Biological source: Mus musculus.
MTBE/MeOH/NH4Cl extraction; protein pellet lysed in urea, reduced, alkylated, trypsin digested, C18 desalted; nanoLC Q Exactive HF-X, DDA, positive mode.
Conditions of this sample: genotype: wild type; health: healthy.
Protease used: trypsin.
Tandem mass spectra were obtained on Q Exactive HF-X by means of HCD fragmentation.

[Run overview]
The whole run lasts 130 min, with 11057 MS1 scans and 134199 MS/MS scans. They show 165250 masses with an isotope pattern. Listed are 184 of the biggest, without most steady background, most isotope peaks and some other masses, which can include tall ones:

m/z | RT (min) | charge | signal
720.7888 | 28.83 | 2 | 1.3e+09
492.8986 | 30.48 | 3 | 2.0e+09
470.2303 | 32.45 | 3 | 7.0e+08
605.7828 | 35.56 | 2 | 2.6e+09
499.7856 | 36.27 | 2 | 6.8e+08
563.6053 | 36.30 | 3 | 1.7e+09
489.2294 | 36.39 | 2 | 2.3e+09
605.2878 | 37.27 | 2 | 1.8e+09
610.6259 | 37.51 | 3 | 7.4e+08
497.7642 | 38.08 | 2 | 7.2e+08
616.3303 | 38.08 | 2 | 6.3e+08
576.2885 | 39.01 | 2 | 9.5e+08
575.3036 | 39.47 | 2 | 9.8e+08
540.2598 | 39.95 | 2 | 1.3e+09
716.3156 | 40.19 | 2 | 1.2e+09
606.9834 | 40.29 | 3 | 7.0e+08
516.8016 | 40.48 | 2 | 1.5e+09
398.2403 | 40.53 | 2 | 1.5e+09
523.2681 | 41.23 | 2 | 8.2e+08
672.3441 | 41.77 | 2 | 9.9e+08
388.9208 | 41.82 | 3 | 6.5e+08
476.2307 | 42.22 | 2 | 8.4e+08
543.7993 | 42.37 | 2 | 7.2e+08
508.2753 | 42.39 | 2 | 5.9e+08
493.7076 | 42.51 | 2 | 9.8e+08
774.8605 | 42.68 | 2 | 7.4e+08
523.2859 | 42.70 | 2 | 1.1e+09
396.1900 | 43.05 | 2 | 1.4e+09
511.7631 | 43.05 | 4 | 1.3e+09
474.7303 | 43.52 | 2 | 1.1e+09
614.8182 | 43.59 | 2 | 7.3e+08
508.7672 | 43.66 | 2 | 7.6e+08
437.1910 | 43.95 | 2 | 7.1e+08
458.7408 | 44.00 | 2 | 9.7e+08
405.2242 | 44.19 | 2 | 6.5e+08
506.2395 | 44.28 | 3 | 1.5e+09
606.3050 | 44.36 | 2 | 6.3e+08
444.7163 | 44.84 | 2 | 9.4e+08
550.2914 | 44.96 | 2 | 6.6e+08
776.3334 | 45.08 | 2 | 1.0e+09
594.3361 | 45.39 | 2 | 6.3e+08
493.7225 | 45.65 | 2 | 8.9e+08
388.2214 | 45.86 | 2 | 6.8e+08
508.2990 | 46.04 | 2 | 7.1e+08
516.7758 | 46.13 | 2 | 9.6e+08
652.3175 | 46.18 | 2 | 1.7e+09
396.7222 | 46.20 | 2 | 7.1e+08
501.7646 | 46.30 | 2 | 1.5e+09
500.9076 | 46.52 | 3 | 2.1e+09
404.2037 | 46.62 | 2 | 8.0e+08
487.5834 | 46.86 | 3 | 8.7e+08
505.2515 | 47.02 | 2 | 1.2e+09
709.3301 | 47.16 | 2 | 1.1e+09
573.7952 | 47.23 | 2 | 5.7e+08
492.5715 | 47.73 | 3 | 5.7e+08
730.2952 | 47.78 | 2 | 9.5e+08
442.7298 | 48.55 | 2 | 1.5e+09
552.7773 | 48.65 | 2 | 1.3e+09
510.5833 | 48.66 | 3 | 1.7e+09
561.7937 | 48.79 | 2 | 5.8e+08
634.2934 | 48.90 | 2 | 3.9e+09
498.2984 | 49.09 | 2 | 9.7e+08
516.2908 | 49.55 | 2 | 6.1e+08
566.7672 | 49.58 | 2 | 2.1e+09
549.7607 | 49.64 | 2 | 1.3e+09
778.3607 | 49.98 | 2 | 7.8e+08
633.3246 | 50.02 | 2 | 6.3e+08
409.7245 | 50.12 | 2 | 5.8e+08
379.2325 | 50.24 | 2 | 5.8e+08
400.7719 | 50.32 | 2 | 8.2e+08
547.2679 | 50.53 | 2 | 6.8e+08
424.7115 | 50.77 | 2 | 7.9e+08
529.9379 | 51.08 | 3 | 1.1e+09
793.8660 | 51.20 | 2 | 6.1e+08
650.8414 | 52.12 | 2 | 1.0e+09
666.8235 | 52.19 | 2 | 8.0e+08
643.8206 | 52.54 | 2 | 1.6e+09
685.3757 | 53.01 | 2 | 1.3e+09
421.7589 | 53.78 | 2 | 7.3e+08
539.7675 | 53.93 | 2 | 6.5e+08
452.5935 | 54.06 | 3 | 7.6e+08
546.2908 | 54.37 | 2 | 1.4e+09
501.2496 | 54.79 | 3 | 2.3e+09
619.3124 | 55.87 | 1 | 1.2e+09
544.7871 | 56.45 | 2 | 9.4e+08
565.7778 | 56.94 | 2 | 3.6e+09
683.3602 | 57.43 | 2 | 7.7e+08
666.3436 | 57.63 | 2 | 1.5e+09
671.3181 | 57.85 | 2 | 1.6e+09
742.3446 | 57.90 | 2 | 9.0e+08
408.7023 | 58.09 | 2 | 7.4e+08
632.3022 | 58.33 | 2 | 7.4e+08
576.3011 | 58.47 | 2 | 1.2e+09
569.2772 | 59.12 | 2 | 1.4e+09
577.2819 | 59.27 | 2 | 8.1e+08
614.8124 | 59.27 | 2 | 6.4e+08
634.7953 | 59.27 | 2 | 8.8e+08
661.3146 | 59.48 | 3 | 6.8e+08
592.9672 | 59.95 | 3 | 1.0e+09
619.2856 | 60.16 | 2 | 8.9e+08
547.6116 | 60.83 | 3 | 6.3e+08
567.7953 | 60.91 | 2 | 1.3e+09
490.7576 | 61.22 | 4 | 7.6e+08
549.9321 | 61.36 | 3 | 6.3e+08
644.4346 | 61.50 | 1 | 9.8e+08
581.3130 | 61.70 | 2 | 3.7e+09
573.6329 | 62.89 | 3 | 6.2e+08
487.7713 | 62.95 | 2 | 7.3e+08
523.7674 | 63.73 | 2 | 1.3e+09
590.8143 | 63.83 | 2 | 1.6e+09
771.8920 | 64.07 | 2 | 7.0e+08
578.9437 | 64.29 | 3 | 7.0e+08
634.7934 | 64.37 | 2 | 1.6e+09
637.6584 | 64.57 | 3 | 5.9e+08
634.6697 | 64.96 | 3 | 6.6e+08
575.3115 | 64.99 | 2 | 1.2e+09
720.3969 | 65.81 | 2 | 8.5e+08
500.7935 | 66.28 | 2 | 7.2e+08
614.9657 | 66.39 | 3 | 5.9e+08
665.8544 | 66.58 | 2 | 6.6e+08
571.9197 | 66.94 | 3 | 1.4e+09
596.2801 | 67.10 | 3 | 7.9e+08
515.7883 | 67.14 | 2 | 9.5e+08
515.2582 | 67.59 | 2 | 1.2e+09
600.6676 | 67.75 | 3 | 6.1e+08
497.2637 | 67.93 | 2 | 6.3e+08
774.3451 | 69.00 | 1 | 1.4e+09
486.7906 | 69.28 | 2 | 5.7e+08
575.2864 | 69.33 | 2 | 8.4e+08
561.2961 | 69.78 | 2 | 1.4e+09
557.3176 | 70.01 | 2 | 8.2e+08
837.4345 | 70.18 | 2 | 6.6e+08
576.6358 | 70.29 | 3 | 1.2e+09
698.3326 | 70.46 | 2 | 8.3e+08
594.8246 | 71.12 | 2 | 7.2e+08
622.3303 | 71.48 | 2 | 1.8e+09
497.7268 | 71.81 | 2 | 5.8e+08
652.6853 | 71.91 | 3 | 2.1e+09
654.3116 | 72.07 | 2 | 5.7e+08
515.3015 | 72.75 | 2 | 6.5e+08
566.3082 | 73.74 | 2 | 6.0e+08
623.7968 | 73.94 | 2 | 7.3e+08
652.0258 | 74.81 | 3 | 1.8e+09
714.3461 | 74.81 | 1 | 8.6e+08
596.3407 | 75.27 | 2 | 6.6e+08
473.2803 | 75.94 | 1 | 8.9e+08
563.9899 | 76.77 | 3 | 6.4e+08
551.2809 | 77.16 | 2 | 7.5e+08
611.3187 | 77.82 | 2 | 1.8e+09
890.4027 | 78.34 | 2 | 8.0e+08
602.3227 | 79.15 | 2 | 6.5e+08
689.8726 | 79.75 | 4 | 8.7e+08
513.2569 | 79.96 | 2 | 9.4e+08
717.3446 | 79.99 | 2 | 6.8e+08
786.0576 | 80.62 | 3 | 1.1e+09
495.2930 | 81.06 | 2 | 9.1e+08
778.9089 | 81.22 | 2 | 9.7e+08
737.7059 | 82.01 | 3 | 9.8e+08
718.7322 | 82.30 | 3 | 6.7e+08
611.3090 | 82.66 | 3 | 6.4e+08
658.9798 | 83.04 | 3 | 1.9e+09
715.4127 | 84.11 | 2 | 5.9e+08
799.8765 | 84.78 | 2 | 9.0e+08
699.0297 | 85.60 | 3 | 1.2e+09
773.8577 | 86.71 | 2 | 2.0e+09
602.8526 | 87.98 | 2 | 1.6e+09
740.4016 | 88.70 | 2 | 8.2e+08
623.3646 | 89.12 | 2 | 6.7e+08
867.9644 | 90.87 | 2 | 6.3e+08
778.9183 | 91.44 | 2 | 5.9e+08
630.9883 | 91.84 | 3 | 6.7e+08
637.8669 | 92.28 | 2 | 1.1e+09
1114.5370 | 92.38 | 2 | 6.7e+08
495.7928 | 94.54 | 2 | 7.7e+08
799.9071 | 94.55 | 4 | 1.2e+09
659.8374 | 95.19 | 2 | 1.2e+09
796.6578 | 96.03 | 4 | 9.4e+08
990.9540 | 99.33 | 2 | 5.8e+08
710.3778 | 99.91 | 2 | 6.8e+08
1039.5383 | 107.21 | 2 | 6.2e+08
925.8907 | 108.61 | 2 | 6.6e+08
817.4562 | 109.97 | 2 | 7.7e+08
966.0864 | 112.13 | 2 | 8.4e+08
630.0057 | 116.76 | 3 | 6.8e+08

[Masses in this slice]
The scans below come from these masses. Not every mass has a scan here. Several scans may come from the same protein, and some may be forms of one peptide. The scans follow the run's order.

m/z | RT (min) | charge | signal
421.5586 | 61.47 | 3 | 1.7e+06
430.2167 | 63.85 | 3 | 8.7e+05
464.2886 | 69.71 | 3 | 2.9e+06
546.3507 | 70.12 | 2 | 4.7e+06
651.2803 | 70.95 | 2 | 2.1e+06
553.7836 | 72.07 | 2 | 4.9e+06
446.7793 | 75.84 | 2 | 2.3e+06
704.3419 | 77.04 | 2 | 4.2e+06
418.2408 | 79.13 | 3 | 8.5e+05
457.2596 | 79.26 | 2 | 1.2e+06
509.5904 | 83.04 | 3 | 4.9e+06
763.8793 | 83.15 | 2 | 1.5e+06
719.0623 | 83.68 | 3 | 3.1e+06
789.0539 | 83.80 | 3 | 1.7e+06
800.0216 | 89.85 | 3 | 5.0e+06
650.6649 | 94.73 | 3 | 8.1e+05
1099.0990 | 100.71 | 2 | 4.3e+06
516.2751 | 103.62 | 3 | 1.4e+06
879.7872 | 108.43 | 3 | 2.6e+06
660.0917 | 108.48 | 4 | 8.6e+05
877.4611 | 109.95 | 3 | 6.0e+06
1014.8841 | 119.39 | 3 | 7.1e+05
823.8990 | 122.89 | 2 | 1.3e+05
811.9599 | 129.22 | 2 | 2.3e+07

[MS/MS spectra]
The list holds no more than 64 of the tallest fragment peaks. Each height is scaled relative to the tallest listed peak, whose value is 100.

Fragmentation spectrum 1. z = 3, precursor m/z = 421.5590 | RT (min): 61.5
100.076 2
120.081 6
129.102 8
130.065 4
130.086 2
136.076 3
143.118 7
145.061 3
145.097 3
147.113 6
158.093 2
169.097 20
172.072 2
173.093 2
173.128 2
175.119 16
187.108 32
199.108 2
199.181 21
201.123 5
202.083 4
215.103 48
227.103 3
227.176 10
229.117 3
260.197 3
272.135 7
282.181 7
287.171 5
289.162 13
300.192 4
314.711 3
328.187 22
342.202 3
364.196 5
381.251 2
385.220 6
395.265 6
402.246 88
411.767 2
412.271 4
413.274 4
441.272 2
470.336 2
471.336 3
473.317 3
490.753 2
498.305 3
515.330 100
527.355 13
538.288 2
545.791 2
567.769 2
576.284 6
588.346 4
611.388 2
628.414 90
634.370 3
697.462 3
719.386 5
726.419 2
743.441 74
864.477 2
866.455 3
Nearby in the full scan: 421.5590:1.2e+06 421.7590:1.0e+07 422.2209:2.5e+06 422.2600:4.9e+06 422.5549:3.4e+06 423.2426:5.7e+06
Shortlist:
- ATPEMVSMLKR: 0.90
Ion assignments:
mz,ion
145.10,a2
158.09,y1-NH3
173.09,b2
175.12,y1
364.20,y9+++
545.79,y9++
634.37,y5
864.48,y7

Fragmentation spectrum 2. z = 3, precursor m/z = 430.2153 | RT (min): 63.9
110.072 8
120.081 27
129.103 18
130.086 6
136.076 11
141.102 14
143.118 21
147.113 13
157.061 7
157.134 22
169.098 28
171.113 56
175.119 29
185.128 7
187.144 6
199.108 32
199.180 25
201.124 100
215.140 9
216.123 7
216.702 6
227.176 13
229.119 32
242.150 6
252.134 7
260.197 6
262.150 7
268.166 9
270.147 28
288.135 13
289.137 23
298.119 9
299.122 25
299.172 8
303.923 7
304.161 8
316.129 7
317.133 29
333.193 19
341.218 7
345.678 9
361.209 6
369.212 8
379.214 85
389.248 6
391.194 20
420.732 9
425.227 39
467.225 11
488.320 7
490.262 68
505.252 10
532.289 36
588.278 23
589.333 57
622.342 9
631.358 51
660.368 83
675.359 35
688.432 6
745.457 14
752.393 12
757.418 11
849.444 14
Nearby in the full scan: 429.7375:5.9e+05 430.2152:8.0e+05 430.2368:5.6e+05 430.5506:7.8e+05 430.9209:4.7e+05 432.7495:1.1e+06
Shortlist:
- LERFEFYER: 0.90
Ion assignments:
mz,ion
120.08,imm. F
136.08,imm. Y
175.12,y1
215.14,a2
304.16,y2
467.23,y3
588.28,y8++

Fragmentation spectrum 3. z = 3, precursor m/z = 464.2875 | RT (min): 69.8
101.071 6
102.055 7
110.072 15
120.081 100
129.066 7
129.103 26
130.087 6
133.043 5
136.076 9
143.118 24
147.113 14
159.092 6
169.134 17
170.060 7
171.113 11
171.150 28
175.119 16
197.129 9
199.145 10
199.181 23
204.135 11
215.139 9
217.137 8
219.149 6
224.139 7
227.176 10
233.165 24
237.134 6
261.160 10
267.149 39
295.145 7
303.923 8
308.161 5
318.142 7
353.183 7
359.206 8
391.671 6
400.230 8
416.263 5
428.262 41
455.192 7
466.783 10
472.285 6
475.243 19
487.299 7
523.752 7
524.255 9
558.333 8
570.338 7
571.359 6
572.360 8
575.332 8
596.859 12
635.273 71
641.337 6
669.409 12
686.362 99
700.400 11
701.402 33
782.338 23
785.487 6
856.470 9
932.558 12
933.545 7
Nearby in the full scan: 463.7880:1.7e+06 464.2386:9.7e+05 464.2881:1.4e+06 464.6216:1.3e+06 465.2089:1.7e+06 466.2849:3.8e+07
Shortlist:
- VVFIFGPDKKLK: 0.90
Ion assignments:
mz,ion
120.08,imm. F
129.10,y1-H2O
130.09,y1-NH3
147.11,y1
171.15,a2
199.15,b2
466.78,y8++
596.86,y10++
785.49,y7
932.56,y8
Likely interfering peptide: LLEVIPSR/2 at m/z 463.79, with y1 175.12, b2 227.18, y3 359.21, y4 472.29, y5 571.36, y6 700.40

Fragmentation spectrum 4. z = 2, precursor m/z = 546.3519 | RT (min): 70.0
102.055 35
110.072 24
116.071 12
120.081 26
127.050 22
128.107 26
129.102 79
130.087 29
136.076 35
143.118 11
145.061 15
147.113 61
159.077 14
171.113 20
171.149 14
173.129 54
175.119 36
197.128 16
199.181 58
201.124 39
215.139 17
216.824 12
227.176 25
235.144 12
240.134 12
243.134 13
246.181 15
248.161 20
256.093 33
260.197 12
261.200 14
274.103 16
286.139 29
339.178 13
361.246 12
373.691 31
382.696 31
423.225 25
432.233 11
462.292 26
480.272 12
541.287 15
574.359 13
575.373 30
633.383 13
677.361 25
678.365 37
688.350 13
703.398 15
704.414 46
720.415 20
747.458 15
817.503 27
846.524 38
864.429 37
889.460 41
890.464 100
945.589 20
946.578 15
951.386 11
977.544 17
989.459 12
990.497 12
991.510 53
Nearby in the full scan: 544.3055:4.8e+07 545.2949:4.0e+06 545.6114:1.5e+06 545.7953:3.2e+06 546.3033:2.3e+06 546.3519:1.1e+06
Shortlist: not identified

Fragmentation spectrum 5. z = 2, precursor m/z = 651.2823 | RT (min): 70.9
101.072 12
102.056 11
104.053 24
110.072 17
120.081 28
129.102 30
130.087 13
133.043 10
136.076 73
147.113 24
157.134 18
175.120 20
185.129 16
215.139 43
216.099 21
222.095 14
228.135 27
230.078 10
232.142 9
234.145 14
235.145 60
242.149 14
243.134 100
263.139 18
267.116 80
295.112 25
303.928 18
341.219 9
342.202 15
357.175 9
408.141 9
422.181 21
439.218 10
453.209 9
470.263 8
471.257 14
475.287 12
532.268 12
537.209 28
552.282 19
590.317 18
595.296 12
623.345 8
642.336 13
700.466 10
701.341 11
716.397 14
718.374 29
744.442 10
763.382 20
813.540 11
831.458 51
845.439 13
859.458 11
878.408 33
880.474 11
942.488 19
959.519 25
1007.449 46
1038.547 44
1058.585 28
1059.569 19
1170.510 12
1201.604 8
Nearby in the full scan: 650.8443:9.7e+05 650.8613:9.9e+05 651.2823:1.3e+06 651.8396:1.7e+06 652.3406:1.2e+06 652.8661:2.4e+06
Shortlist:
- MYEDLLDSC[Carbamidomethyl]R: 0.99
Ion assignments:
mz,ion
102.06,imm. E
104.05,imm. M
133.04,imm. C(cam)
136.08,imm. Y
175.12,y1
267.12,a2
295.11,b2
408.14,internal-YED
422.18,y3
537.21,y4
763.38,y6
878.41,y7
1007.45,y8
1170.51,y9
Likely interfering peptide: LEVQLQDLQSK/2 at m/z 650.86, with y1 147.11, y2 234.15, b2 243.13, b3 342.20, b4 470.26, y4 475.29, y5 590.32, y6 718.37, y7 831.46, y8 959.52, y9 1058.59

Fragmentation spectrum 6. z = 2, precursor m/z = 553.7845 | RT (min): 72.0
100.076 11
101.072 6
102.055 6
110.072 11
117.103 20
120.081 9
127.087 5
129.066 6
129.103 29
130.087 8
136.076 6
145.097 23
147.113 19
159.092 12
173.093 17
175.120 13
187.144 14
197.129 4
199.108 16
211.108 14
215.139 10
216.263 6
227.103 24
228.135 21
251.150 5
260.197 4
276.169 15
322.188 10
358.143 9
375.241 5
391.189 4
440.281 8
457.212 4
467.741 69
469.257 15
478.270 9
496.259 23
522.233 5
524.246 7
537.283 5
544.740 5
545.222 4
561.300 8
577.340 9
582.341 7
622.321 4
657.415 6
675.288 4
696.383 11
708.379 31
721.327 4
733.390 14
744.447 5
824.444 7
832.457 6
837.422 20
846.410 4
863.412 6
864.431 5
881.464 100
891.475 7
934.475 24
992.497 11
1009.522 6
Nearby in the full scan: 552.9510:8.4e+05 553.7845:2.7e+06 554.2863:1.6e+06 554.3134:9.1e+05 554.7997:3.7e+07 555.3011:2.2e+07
Against scan 1, this peptide measures about 156.10 Da lighter. The peaks in common include that scan's b2. Moved by the same mass, divided by the ion's charge: that scan's y5 to 478.27 (y4 here), y7 to 708.38 (y6 here), y9++ to 467.74 (y8++ here).
Shortlist:
- ATPEMVSMLK: 0.99
Ion assignments:
mz,ion
102.06,imm. E
129.10,y1-H2O
130.09,y1-NH3
145.10,a2
147.11,y1
173.09,b2
260.20,y2
358.14,internal-PEM
457.21,internal-PEMV
467.74,y8++
478.27,y4
577.34,y5
675.29,internal-PEMVSM
708.38,y6
837.42,y7
934.48,y8

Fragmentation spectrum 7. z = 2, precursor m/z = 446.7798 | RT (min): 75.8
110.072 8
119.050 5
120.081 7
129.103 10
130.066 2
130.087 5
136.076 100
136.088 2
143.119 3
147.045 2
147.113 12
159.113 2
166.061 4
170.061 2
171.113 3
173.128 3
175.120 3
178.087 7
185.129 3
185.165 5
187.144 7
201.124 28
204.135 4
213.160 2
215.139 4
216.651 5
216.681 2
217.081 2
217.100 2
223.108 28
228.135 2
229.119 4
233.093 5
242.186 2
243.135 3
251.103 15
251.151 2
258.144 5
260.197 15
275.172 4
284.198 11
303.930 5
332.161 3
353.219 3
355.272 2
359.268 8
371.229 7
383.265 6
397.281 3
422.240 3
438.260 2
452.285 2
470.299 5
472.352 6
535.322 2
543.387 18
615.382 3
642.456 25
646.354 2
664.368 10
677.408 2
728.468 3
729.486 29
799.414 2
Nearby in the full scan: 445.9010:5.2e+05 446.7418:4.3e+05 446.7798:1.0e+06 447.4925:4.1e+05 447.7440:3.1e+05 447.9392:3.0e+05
Shortlist:
- YSVALVLK: 0.99
Ion assignments:
mz,ion
129.10,y1-H2O
130.09,y1-NH3
136.08,imm. Y
143.12,internal-VA-CO
147.11,y1
171.11,internal-VA
185.13,internal-AL
185.17,internal-LV-CO
213.16,internal-LV
223.11,a2
233.09,b2-H2O
242.19,y2-H2O
251.10,b2
258.14,internal-SVA
260.20,y2
284.20,internal-VAL
332.16,b3-H2O
359.27,y3
371.23,internal-SVAL
383.27,internal-VALV
397.28,internal-ALVL
472.35,y4
543.39,y5
642.46,y6
729.49,y7
Likely interfering peptide: DIELFAGK/2 at m/z 446.74, with y2 204.14, b2 229.12, y3 275.17, y4 422.24, y5 535.32, y6 664.37

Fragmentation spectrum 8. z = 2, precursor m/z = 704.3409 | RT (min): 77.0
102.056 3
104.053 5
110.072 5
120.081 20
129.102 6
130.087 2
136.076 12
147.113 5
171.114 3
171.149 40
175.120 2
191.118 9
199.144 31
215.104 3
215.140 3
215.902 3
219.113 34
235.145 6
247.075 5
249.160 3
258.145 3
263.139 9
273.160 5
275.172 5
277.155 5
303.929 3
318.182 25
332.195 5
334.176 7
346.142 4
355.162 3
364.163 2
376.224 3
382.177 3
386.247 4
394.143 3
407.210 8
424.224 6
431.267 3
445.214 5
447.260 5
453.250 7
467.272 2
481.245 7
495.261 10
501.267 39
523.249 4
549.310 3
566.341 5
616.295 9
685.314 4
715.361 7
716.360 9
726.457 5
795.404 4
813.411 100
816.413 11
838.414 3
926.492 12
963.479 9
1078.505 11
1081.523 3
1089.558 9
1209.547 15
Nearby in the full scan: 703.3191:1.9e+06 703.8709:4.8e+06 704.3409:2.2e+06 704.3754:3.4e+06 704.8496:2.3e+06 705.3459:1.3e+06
Shortlist:
- VVMDFTVDPEQK: 0.90
Ion assignments:
mz,ion
102.06,imm. E
104.05,imm. M
120.08,imm. F
129.10,y1-H2O
130.09,y1-NH3
147.11,y1
171.15,a2
199.14,b2
258.15,y2-NH3
275.17,y2
346.14,internal-VMD
355.16,internal-PEQ
394.14,internal-MDF
445.21,b4
501.27,y4
616.30,y5
715.36,y6
816.41,y7
963.48,y8
1078.51,y9
1209.55,y10
Likely interfering peptide: FAVYLPPQAESGK/2 at m/z 703.87, with b2 219.11, b3 318.18, b4 481.25, y7 716.36, y8 813.41, y9 926.49, y10 1089.56

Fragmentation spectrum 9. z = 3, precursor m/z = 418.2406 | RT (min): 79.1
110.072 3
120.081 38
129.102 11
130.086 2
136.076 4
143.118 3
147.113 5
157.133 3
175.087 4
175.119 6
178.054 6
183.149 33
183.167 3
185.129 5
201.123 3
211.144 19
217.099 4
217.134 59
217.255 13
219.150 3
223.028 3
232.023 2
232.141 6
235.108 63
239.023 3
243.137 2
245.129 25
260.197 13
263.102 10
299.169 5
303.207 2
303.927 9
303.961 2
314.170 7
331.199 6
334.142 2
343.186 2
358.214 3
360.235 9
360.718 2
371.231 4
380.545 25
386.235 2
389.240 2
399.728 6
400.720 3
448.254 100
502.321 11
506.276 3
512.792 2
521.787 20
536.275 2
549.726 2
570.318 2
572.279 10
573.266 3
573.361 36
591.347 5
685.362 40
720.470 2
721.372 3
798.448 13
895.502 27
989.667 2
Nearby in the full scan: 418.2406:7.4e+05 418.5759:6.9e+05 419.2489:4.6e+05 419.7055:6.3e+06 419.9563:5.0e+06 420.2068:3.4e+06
Shortlist:
- LPFPIID[Dehydrated]DKGR: 0.45
- LPFPIIDD[Dehydrated]KGR: 0.40
Ion assignments for the leading candidate:
mz,ion
120.08,imm. F
175.12,y1
183.15,a2
211.14,b2
217.13,internal-PF-CO
232.14,y2
245.13,internal-PF
343.19,y6++
358.21,b3
360.24,y3
380.55,y10+++
399.73,y7++
448.25,y8++
521.79,y9++
536.28,internal-PIID[Dehydrated]D
570.32,y10++
572.28,y5
685.36,y6
798.45,y7
895.50,y8

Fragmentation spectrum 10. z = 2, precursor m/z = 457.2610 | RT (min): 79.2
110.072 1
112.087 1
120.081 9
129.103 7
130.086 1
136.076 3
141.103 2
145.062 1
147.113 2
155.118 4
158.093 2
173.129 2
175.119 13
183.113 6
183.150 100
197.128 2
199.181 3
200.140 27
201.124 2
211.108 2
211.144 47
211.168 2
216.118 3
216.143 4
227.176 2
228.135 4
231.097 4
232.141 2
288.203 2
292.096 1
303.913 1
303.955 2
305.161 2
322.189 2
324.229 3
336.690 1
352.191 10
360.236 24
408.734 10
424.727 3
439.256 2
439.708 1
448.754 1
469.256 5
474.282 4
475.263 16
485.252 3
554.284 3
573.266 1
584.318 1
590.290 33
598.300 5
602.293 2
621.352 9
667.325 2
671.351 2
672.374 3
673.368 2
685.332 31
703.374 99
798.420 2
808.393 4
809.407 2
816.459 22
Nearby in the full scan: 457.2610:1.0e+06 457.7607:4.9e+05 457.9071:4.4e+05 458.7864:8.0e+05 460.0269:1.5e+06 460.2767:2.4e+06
Shortlist:
- PIIDDKGR: 0.99
Ion assignments:
mz,ion
112.09,imm. R-NH3
158.09,y1-NH3
175.12,y1
183.15,a2
199.18,internal-II-CO
211.14,b2
227.18,internal-II
232.14,y2
324.23,b3
352.19,y6++
360.24,y3
408.73,y7++
439.26,b4
475.26,y4
554.28,b5
573.27,y5-NH3
590.29,y5
703.37,y6
816.46,y7

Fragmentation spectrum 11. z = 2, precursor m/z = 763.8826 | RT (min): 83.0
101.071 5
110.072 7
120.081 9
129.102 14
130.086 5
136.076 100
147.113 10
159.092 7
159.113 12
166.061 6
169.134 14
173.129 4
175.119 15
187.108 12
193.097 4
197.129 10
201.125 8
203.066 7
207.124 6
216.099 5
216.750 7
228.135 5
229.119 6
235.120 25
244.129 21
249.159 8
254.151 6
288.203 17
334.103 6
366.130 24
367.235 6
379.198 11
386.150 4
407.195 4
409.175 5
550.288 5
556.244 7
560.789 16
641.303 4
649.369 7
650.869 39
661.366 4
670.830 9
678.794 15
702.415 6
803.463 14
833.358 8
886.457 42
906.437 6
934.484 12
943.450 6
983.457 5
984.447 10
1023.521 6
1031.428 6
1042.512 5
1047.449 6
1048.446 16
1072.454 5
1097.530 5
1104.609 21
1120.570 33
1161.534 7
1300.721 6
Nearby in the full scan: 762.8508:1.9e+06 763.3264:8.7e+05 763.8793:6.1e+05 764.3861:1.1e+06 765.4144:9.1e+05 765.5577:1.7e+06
Shortlist:
- SVGYPHPEWIWR: 0.98
Ion assignments:
mz,ion
110.07,imm. H
136.08,imm. Y
159.09,imm. W
159.11,a2
175.12,y1
187.11,b2
244.13,b3
379.20,a4
407.20,b4
560.79,y8++
641.30,b6
670.83,y10++
886.46,y6
1023.52,y7
1120.57,y8

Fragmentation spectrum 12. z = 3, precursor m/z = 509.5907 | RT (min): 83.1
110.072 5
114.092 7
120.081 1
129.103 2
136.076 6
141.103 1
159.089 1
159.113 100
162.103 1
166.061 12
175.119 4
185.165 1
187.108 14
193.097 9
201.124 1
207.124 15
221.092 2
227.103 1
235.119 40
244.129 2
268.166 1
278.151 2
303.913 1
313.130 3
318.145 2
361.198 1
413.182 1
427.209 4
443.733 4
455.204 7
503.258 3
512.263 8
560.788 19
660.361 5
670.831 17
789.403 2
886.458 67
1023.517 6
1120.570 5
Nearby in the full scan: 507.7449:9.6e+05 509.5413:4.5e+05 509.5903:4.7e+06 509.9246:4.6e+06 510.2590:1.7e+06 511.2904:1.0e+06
Same neutral mass as scan 11, at another charge and at about the same time. The peaks in common include scan 11's b2, b3, y1, y6, y7, y8, y8++ and y10++.
Shortlist:
- SVGYPHPEWIWR: 0.99
Ion assignments:
mz,ion
110.07,imm. H
136.08,imm. Y
159.09,imm. W
159.11,a2
175.12,y1
187.11,b2
193.10,internal-GY-CO
207.12,internal-PH-CO
221.09,internal-GY
227.10,internal-PE
235.12,internal-PH
244.13,b3
318.15,internal-GYP
361.20,y2
413.18,internal-PEW
443.73,y6++
455.20,internal-GYPH
503.26,y7-H2O++
512.26,y7++
560.79,y8++
660.36,y4
670.83,y10++
789.40,y5
886.46,y6
1023.52,y7
1120.57,y8

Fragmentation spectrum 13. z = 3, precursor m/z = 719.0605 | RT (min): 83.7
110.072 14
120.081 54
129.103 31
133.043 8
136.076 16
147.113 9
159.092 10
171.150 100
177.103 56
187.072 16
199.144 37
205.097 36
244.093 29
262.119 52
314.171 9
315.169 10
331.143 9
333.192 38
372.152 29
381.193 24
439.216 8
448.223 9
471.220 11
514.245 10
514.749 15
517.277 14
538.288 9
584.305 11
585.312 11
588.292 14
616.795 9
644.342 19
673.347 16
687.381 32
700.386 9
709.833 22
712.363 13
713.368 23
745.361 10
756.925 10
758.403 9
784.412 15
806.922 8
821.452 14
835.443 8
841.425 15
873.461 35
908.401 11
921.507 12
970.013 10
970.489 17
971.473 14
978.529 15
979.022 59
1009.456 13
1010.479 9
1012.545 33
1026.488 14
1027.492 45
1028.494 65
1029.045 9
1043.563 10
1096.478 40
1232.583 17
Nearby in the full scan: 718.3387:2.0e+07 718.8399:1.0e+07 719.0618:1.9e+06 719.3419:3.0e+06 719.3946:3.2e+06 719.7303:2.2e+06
Shortlist:
- VVDSLQ[Deamidated]LTGTKPVATPVDWK: 0.98
Ion assignments:
mz,ion
129.10,y1-H2O
147.11,y1
159.09,imm. W
171.15,a2
199.14,b2
314.17,b3
333.19,y2
448.22,y3
644.34,y5
700.39,y13++
756.93,y14++
821.45,y15++
921.51,y17++
970.01,y18-H2O++
979.02,y18++
1012.55,y9

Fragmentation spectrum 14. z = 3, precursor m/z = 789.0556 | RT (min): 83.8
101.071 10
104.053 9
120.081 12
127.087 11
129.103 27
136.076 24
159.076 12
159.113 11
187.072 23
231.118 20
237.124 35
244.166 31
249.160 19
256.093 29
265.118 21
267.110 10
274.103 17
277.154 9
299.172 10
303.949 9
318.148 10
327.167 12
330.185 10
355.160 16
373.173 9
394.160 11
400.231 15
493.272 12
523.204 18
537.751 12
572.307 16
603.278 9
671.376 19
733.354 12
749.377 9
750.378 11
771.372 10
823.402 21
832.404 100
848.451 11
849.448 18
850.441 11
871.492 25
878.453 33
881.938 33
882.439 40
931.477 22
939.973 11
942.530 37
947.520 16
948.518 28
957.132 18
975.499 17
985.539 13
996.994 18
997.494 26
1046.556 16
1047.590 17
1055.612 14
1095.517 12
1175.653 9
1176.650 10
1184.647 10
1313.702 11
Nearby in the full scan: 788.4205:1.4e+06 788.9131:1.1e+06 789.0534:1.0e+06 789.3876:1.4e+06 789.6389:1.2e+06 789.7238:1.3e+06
Shortlist:
- GESVMVVPTLSEEEAKQC[Carbamidomethyl]FPK: 0.90
Ion assignments:
mz,ion
101.07,imm. Q
104.05,imm. M
120.08,imm. F
129.10,y1-H2O
159.08,a2
187.07,b2
244.17,y2
256.09,b3-H2O
274.10,b3
318.15,internal-SVM
330.19,internal-VMV
355.16,b4-H2O
373.17,b4
603.28,b6
733.35,y12++
823.40,y14-H2O++
832.40,y14++
878.45,y7
881.94,y15++
882.44,b9-H2O
931.48,y16++
996.99,y17++
997.49,y17++ M+1

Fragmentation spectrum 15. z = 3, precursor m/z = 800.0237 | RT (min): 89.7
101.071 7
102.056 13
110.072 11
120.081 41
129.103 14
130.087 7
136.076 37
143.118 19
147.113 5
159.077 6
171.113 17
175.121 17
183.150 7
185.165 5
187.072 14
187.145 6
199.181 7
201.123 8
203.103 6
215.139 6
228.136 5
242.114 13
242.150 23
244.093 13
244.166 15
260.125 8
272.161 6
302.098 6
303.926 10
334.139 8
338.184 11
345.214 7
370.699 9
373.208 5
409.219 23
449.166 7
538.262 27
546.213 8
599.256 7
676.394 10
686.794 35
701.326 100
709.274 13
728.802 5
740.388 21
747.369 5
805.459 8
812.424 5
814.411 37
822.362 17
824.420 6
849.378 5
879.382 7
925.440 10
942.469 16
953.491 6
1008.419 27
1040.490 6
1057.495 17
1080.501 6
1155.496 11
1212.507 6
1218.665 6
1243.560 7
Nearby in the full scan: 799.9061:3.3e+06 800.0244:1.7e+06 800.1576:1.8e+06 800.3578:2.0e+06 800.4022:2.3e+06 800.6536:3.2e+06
Shortlist:
- TC[Carbamidomethyl]FHYLGEFGEDQIYEAYR: 0.99
Ion assignments:
mz,ion
101.07,imm. Q
102.06,imm. E
110.07,imm. H
120.08,imm. F
136.08,imm. Y
143.12,internal-LG-CO
159.08,internal-GE-CO
171.11,internal-LG
175.12,y1
187.07,internal-GE
242.15,internal-QI
244.09,internal-DQ
302.10,internal-GED
334.14,internal-GEF
338.18,y2
409.22,y3
449.17,internal-FGED
538.26,y4
546.21,b4
701.33,y5
709.27,b5
728.80,b12++
814.41,y6
822.36,b6
879.38,b7
925.44,y7-NH3
942.47,y7
1008.42,b8
1057.50,y8
1155.50,b9
1212.51,b10
1243.56,y10

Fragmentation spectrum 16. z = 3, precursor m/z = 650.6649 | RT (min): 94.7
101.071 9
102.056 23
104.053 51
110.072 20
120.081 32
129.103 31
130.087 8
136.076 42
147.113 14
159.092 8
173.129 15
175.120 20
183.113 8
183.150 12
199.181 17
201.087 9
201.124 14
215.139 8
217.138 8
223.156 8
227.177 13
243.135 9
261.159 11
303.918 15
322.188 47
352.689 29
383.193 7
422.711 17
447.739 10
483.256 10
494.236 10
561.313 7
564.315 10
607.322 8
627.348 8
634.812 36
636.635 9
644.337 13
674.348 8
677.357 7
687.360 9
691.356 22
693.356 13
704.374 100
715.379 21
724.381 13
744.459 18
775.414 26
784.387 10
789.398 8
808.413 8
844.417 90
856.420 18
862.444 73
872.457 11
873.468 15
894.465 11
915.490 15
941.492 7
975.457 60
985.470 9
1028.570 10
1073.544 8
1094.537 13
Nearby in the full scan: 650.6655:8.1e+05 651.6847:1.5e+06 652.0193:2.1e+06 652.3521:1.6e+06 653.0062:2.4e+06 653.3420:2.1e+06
Shortlist:
- SRADLTAEMISAPLGDFR: 0.99
Ion assignments:
mz,ion
102.06,imm. E
104.05,imm. M
120.08,imm. F
173.13,internal-IS-CO
175.12,y1
183.11,internal-IS-H2O
201.09,internal-AE
201.12,internal-IS
215.14,internal-LT
322.19,y2
352.69,y6++
383.19,internal-PLGD
422.71,b8++
494.24,y4
607.32,y5
644.34,b6
704.37,y6
715.38,b7
775.41,y7
844.42,b8
862.44,y8
975.46,b9

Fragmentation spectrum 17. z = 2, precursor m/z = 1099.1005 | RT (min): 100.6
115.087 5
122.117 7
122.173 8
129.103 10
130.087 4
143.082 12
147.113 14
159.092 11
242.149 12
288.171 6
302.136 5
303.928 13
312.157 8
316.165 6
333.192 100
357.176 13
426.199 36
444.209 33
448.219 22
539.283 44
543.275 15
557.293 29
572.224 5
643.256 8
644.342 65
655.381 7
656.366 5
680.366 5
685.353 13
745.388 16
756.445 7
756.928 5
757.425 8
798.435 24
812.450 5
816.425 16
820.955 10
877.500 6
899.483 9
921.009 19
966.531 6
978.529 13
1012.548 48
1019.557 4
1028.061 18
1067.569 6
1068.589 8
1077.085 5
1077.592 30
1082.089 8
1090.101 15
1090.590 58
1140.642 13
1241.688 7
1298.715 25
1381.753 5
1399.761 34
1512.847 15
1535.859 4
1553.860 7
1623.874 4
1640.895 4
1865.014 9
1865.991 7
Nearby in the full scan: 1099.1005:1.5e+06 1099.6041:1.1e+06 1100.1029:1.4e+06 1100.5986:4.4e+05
Compared with scan 13, the neutral mass is about 42.03 Da heavier. Recurring here: that scan's y1, y2, y3, y5, y9 and y14++.
Shortlist:
- [Carbamyl]-VVDSLQLTGTKPVATPVDWK: 0.90
Ion assignments:
mz,ion
115.09,a1
129.10,y1-H2O
130.09,y1-NH3
143.08,b1
147.11,y1
159.09,imm. W
242.15,b2
302.14,internal-VDS
312.16,internal-PVD
316.17,y2-NH3
333.19,y2
357.18,b3
426.20,b4-H2O
444.21,b4
448.22,y3
539.28,b5-H2O
557.29,b5
644.34,y5
685.35,b6
745.39,y6
756.93,y14++
757.43,y14++ M+1
798.44,b7
812.45,y15-NH3++
816.43,y7
820.96,y15++
877.50,y16++
899.48,b8
921.01,y17++
978.53,y18++
1012.55,y9
1019.56,y19-NH3++
1028.06,y19++
1090.10,precursor-H2O++
1090.59,precursor-NH3++
1140.64,y10
1241.69,y11
1298.72,y12
1399.76,y13
1512.85,y14
1535.86,b15-H2O
1553.86,b15
1623.87,y15-NH3
1640.90,y15
1865.01,b18

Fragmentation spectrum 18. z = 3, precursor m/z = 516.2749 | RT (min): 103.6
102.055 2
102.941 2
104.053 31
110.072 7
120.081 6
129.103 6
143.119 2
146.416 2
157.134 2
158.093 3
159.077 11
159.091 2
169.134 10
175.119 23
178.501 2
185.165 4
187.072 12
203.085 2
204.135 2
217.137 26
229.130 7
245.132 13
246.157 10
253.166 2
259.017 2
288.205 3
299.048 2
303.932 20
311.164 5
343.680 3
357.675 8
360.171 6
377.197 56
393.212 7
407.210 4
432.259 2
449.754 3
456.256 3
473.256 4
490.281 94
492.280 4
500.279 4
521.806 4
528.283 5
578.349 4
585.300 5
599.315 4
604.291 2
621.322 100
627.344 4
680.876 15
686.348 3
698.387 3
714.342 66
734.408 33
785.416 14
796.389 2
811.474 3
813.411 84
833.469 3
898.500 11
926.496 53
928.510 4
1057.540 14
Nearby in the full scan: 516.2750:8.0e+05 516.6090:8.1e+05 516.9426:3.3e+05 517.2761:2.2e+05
Shortlist:
- DALREEVLMLMAR: 0.99
Ion assignments:
mz,ion
102.06,imm. E
104.05,imm. M
158.09,y1-NH3
159.08,a2
175.12,y1
187.07,b2
203.09,internal-MA
217.14,internal-LM-CO
229.13,y2-NH3
245.13,internal-LM
246.16,y2
311.16,y5++
357.68,b6++
360.17,y3-NH3
377.20,y3
407.21,b7++
456.26,b4
473.26,y4-NH3
490.28,y4
585.30,b5
604.29,y5-NH3
621.32,y5
680.88,y11++
686.35,a6
714.34,b6
734.41,y6
785.42,a7
796.39,b7-NH3
813.41,b7
833.47,y7
898.50,a8
926.50,b8
1057.54,b9

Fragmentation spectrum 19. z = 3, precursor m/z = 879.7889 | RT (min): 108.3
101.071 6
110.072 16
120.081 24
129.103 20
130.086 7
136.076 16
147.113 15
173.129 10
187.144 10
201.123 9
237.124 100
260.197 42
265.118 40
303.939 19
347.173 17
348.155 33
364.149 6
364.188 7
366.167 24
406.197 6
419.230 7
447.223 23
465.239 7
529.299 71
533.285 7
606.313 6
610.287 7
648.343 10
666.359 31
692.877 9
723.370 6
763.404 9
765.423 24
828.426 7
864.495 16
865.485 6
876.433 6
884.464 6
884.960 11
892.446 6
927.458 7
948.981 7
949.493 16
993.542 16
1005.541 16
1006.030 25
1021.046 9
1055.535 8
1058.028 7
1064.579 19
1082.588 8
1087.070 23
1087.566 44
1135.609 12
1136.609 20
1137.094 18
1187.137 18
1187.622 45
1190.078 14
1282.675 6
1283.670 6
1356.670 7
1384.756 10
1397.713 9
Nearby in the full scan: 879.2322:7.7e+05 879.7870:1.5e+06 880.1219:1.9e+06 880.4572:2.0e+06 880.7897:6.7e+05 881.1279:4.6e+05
Shortlist:
- TYTVYLELEKDFAAEVVHPGDLK: 0.99
Ion assignments:
mz,ion
110.07,imm. H
120.08,imm. F
129.10,y1-H2O
130.09,y1-NH3
136.08,imm. Y
147.11,y1
173.13,internal-TV-CO
201.12,internal-TV
237.12,a2
260.20,y2
265.12,b2
348.16,b3-H2O
364.19,internal-YTV
366.17,b3
406.20,internal-YLE
447.22,b4-H2O
465.24,b4
529.30,y5
610.29,b5-H2O
648.34,y6-H2O
666.36,y6
723.37,b6-H2O
763.40,y14++
765.42,y7
864.50,y8
884.46,y16++
884.96,y16++ M+1
948.98,y17++
993.54,y9
1005.54,y18++
1064.58,y10
1087.07,y19++
1087.57,y19++ M+1
1135.61,y11
1136.61,y20++
1187.14,y21++
1282.68,y12
1283.67,y12 M+1
1397.71,y13

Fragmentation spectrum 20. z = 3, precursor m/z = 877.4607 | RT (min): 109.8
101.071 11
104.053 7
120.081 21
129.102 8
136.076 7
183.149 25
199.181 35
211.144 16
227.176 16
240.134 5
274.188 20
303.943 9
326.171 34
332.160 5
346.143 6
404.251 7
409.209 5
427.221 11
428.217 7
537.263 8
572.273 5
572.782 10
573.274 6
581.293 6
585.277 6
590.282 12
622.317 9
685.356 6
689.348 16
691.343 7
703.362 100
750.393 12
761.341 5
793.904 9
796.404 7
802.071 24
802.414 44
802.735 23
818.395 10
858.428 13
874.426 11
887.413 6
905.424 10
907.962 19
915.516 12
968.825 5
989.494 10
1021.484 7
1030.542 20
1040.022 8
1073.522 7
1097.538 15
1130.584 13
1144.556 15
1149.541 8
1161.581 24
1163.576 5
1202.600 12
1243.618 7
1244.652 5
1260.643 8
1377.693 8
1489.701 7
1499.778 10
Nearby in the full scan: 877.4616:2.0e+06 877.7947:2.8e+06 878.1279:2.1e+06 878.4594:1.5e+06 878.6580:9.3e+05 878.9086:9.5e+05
Shortlist:
- LLPLDTYVESPAAVMDLVPSDKEK: 0.99
Ion assignments:
mz,ion
104.05,imm. M
129.10,y1-H2O
136.08,imm. Y
183.15,internal-LP-CO
199.18,a2
211.14,internal-LP
227.18,b2
240.13,internal-PAA
326.17,internal-PLD
346.14,internal-VMD
404.25,y3
427.22,internal-PLDT
428.22,internal-PSDK
572.78,y10-NH3++
581.29,y10++
590.28,internal-PLDTY
622.32,y11-NH3++
685.36,y6-H2O
689.35,internal-PLDTYV
703.36,y6
750.39,y14++
793.90,y15++
802.07,y22+++
858.43,y16++
907.96,y17++
915.52,b8
989.49,y18++
1030.54,y9
1040.02,y19++
1097.54,y20++
1144.56,y10-NH3
1161.58,y10
1202.60,y22++
1243.62,y11-NH3
1260.64,y11
1499.78,y14

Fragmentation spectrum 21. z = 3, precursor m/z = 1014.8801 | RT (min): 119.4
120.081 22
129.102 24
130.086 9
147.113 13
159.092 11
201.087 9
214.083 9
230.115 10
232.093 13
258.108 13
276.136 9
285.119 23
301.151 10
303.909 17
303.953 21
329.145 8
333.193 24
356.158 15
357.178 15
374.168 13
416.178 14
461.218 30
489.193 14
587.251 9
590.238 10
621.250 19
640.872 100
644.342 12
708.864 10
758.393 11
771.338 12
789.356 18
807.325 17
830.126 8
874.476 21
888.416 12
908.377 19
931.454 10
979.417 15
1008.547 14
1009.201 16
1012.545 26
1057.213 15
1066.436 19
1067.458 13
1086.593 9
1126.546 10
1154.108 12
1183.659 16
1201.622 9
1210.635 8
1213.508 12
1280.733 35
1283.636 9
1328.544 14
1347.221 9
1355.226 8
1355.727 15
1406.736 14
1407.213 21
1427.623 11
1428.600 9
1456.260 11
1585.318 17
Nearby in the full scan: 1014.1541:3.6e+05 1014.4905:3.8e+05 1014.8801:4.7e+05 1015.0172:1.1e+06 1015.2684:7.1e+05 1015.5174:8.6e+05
Shortlist:
- NFDEILRVVDSLQLTGTKPVATPVDWK at M+1: 0.50
Ion assignments:
mz,ion
120.08,imm. F
129.10,y1-H2O
130.09,y1-NH3
147.11,y1
159.09,imm. W
333.19,y2
644.34,y5
1008.55,precursor-H2O+++
1012.55,y9
1086.59,b9
1201.62,b10
1355.23,b25++
1355.73,b25++ M+1

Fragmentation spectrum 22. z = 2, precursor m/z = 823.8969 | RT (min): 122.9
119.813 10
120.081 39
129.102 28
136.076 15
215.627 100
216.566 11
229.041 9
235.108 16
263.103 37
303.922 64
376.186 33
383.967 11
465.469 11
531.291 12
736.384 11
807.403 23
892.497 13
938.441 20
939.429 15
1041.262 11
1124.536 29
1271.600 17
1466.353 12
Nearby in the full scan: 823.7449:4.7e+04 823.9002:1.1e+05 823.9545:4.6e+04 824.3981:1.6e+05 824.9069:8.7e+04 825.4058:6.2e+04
Shortlist:
- DFLFSVMFEQVER: 0.99
Ion assignments:
mz,ion
120.08,imm. F
235.11,a2
263.10,b2
376.19,b3
531.29,y4
807.40,y6
938.44,y7
1124.54,y9
1271.60,y10

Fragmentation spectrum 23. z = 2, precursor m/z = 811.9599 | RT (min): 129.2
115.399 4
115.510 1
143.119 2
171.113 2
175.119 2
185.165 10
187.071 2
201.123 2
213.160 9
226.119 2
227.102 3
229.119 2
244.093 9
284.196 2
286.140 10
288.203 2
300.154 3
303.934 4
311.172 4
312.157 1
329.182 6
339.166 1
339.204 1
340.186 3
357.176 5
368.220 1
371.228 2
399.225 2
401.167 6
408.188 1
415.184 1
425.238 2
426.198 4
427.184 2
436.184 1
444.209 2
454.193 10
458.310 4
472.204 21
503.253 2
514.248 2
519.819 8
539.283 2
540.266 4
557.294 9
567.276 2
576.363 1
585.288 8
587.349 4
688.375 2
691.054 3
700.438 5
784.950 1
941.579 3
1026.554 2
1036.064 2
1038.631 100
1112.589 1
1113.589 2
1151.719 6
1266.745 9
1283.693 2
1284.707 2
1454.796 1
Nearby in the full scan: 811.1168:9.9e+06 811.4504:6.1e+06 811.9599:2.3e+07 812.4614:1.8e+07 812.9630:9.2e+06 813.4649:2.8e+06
Shortlist:
- ADGLDIPQLLEAVLR: 0.99
Ion assignments:
mz,ion
143.12,internal-GL-CO
171.11,internal-GL
175.12,y1
185.17,internal-VL-CO
187.07,b2
201.12,internal-LD-CO
213.16,internal-VL
226.12,internal-PQ
229.12,internal-LD
244.09,b3
284.20,internal-AVL
286.14,internal-DGL
288.20,y2
300.15,internal-EAV
329.18,a4
339.17,b4-H2O
339.20,internal-IPQ
357.18,b4
399.23,internal-GLDI
401.17,internal-DGLD
444.21,a5
454.19,b5-H2O
458.31,y4
472.20,b5
519.82,y9++
557.29,a6
567.28,b6-H2O
576.36,y10++
585.29,b6
587.35,y5
700.44,y6
941.58,y8
1038.63,y9
1151.72,y10
1266.75,y11

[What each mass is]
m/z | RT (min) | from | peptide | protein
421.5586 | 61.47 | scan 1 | ATPEMVSMLKR | Gcdh
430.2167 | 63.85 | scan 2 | LERFEFYER | Fuom
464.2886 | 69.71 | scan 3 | VVFIFGPDKKLK | Prdx6
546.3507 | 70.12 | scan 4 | unknown | -
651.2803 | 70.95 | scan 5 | MYEDLLDSC[Carbamidomethyl]R | Csprs (or a close relative)
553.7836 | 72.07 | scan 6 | ATPEMVSMLK | Gcdh
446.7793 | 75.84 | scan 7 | YSVALVLK | Commd5
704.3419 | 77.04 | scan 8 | VVMDFTVDPEQK | Ptcd3
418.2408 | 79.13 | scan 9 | LPFPIID[Dehydrated]DKGR (site uncertain) | Prdx6
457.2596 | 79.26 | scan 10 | PIIDDKGR | Prdx6
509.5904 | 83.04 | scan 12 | SVGYPHPEWIWR | Nptn
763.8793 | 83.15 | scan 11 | SVGYPHPEWIWR | Nptn
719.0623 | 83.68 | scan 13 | VVDSLQ[Deamidated]LTGTKPVATPVDWK | Prdx6
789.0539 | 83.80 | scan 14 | GESVMVVPTLSEEEAKQC[Carbamidomethyl]FPK | Prdx6
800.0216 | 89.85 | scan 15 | TC[Carbamidomethyl]FHYLGEFGEDQIYEAYR | Mzb1
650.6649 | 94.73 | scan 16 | SRADLTAEMISAPLGDFR | Cdc42ep4
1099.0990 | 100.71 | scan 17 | [Carbamyl]-VVDSLQLTGTKPVATPVDWK | Prdx6
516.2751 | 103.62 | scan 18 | DALREEVLMLMAR | Ptcd3
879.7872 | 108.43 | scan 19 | TYTVYLELEKDFAAEVVHPGDLK | Yars1
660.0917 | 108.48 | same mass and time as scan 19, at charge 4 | TYTVYLELEKDFAAEVVHPGDLK | Yars1
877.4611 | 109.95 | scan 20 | LLPLDTYVESPAAVMDLVPSDKEK | Fuom
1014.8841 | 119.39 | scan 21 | NFDEILRVVDSLQLTGTKPVATPVDWK at M+1 (uncertain) | Prdx6, if the peptide is right
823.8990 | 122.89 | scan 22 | DFLFSVMFEQVER | Micu2
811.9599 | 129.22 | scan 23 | ADGLDIPQLLEAVLR | Fuom

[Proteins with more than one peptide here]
- Scans 1 and 6: 2 peptides of Glutaryl-CoA dehydrogenase, mitochondrial (Gcdh, Q60759). These scans cover residues 362-372 of its 438 residues.
- Scans 2, 20 and 23: 3 peptides of Fucose mutarotase (Fuom, Q8R2K1). These scans cover residues 50-88 and 114-122 of its 153 residues.
- Scans 3, 9, 10, 13, 14 and 17: 5 peptides of Peroxiredoxin-6 (Prdx6, O08709). These scans cover residues 98-108, 133-144, 163-182 and 184-204 of its 224 residues. Scan 21 may belong here too.
- Scans 8 and 18: 2 peptides of Small ribosomal subunit protein mS39 (Ptcd3, Q14C51). These scans cover residues 525-537 and 649-660 of its 685 residues.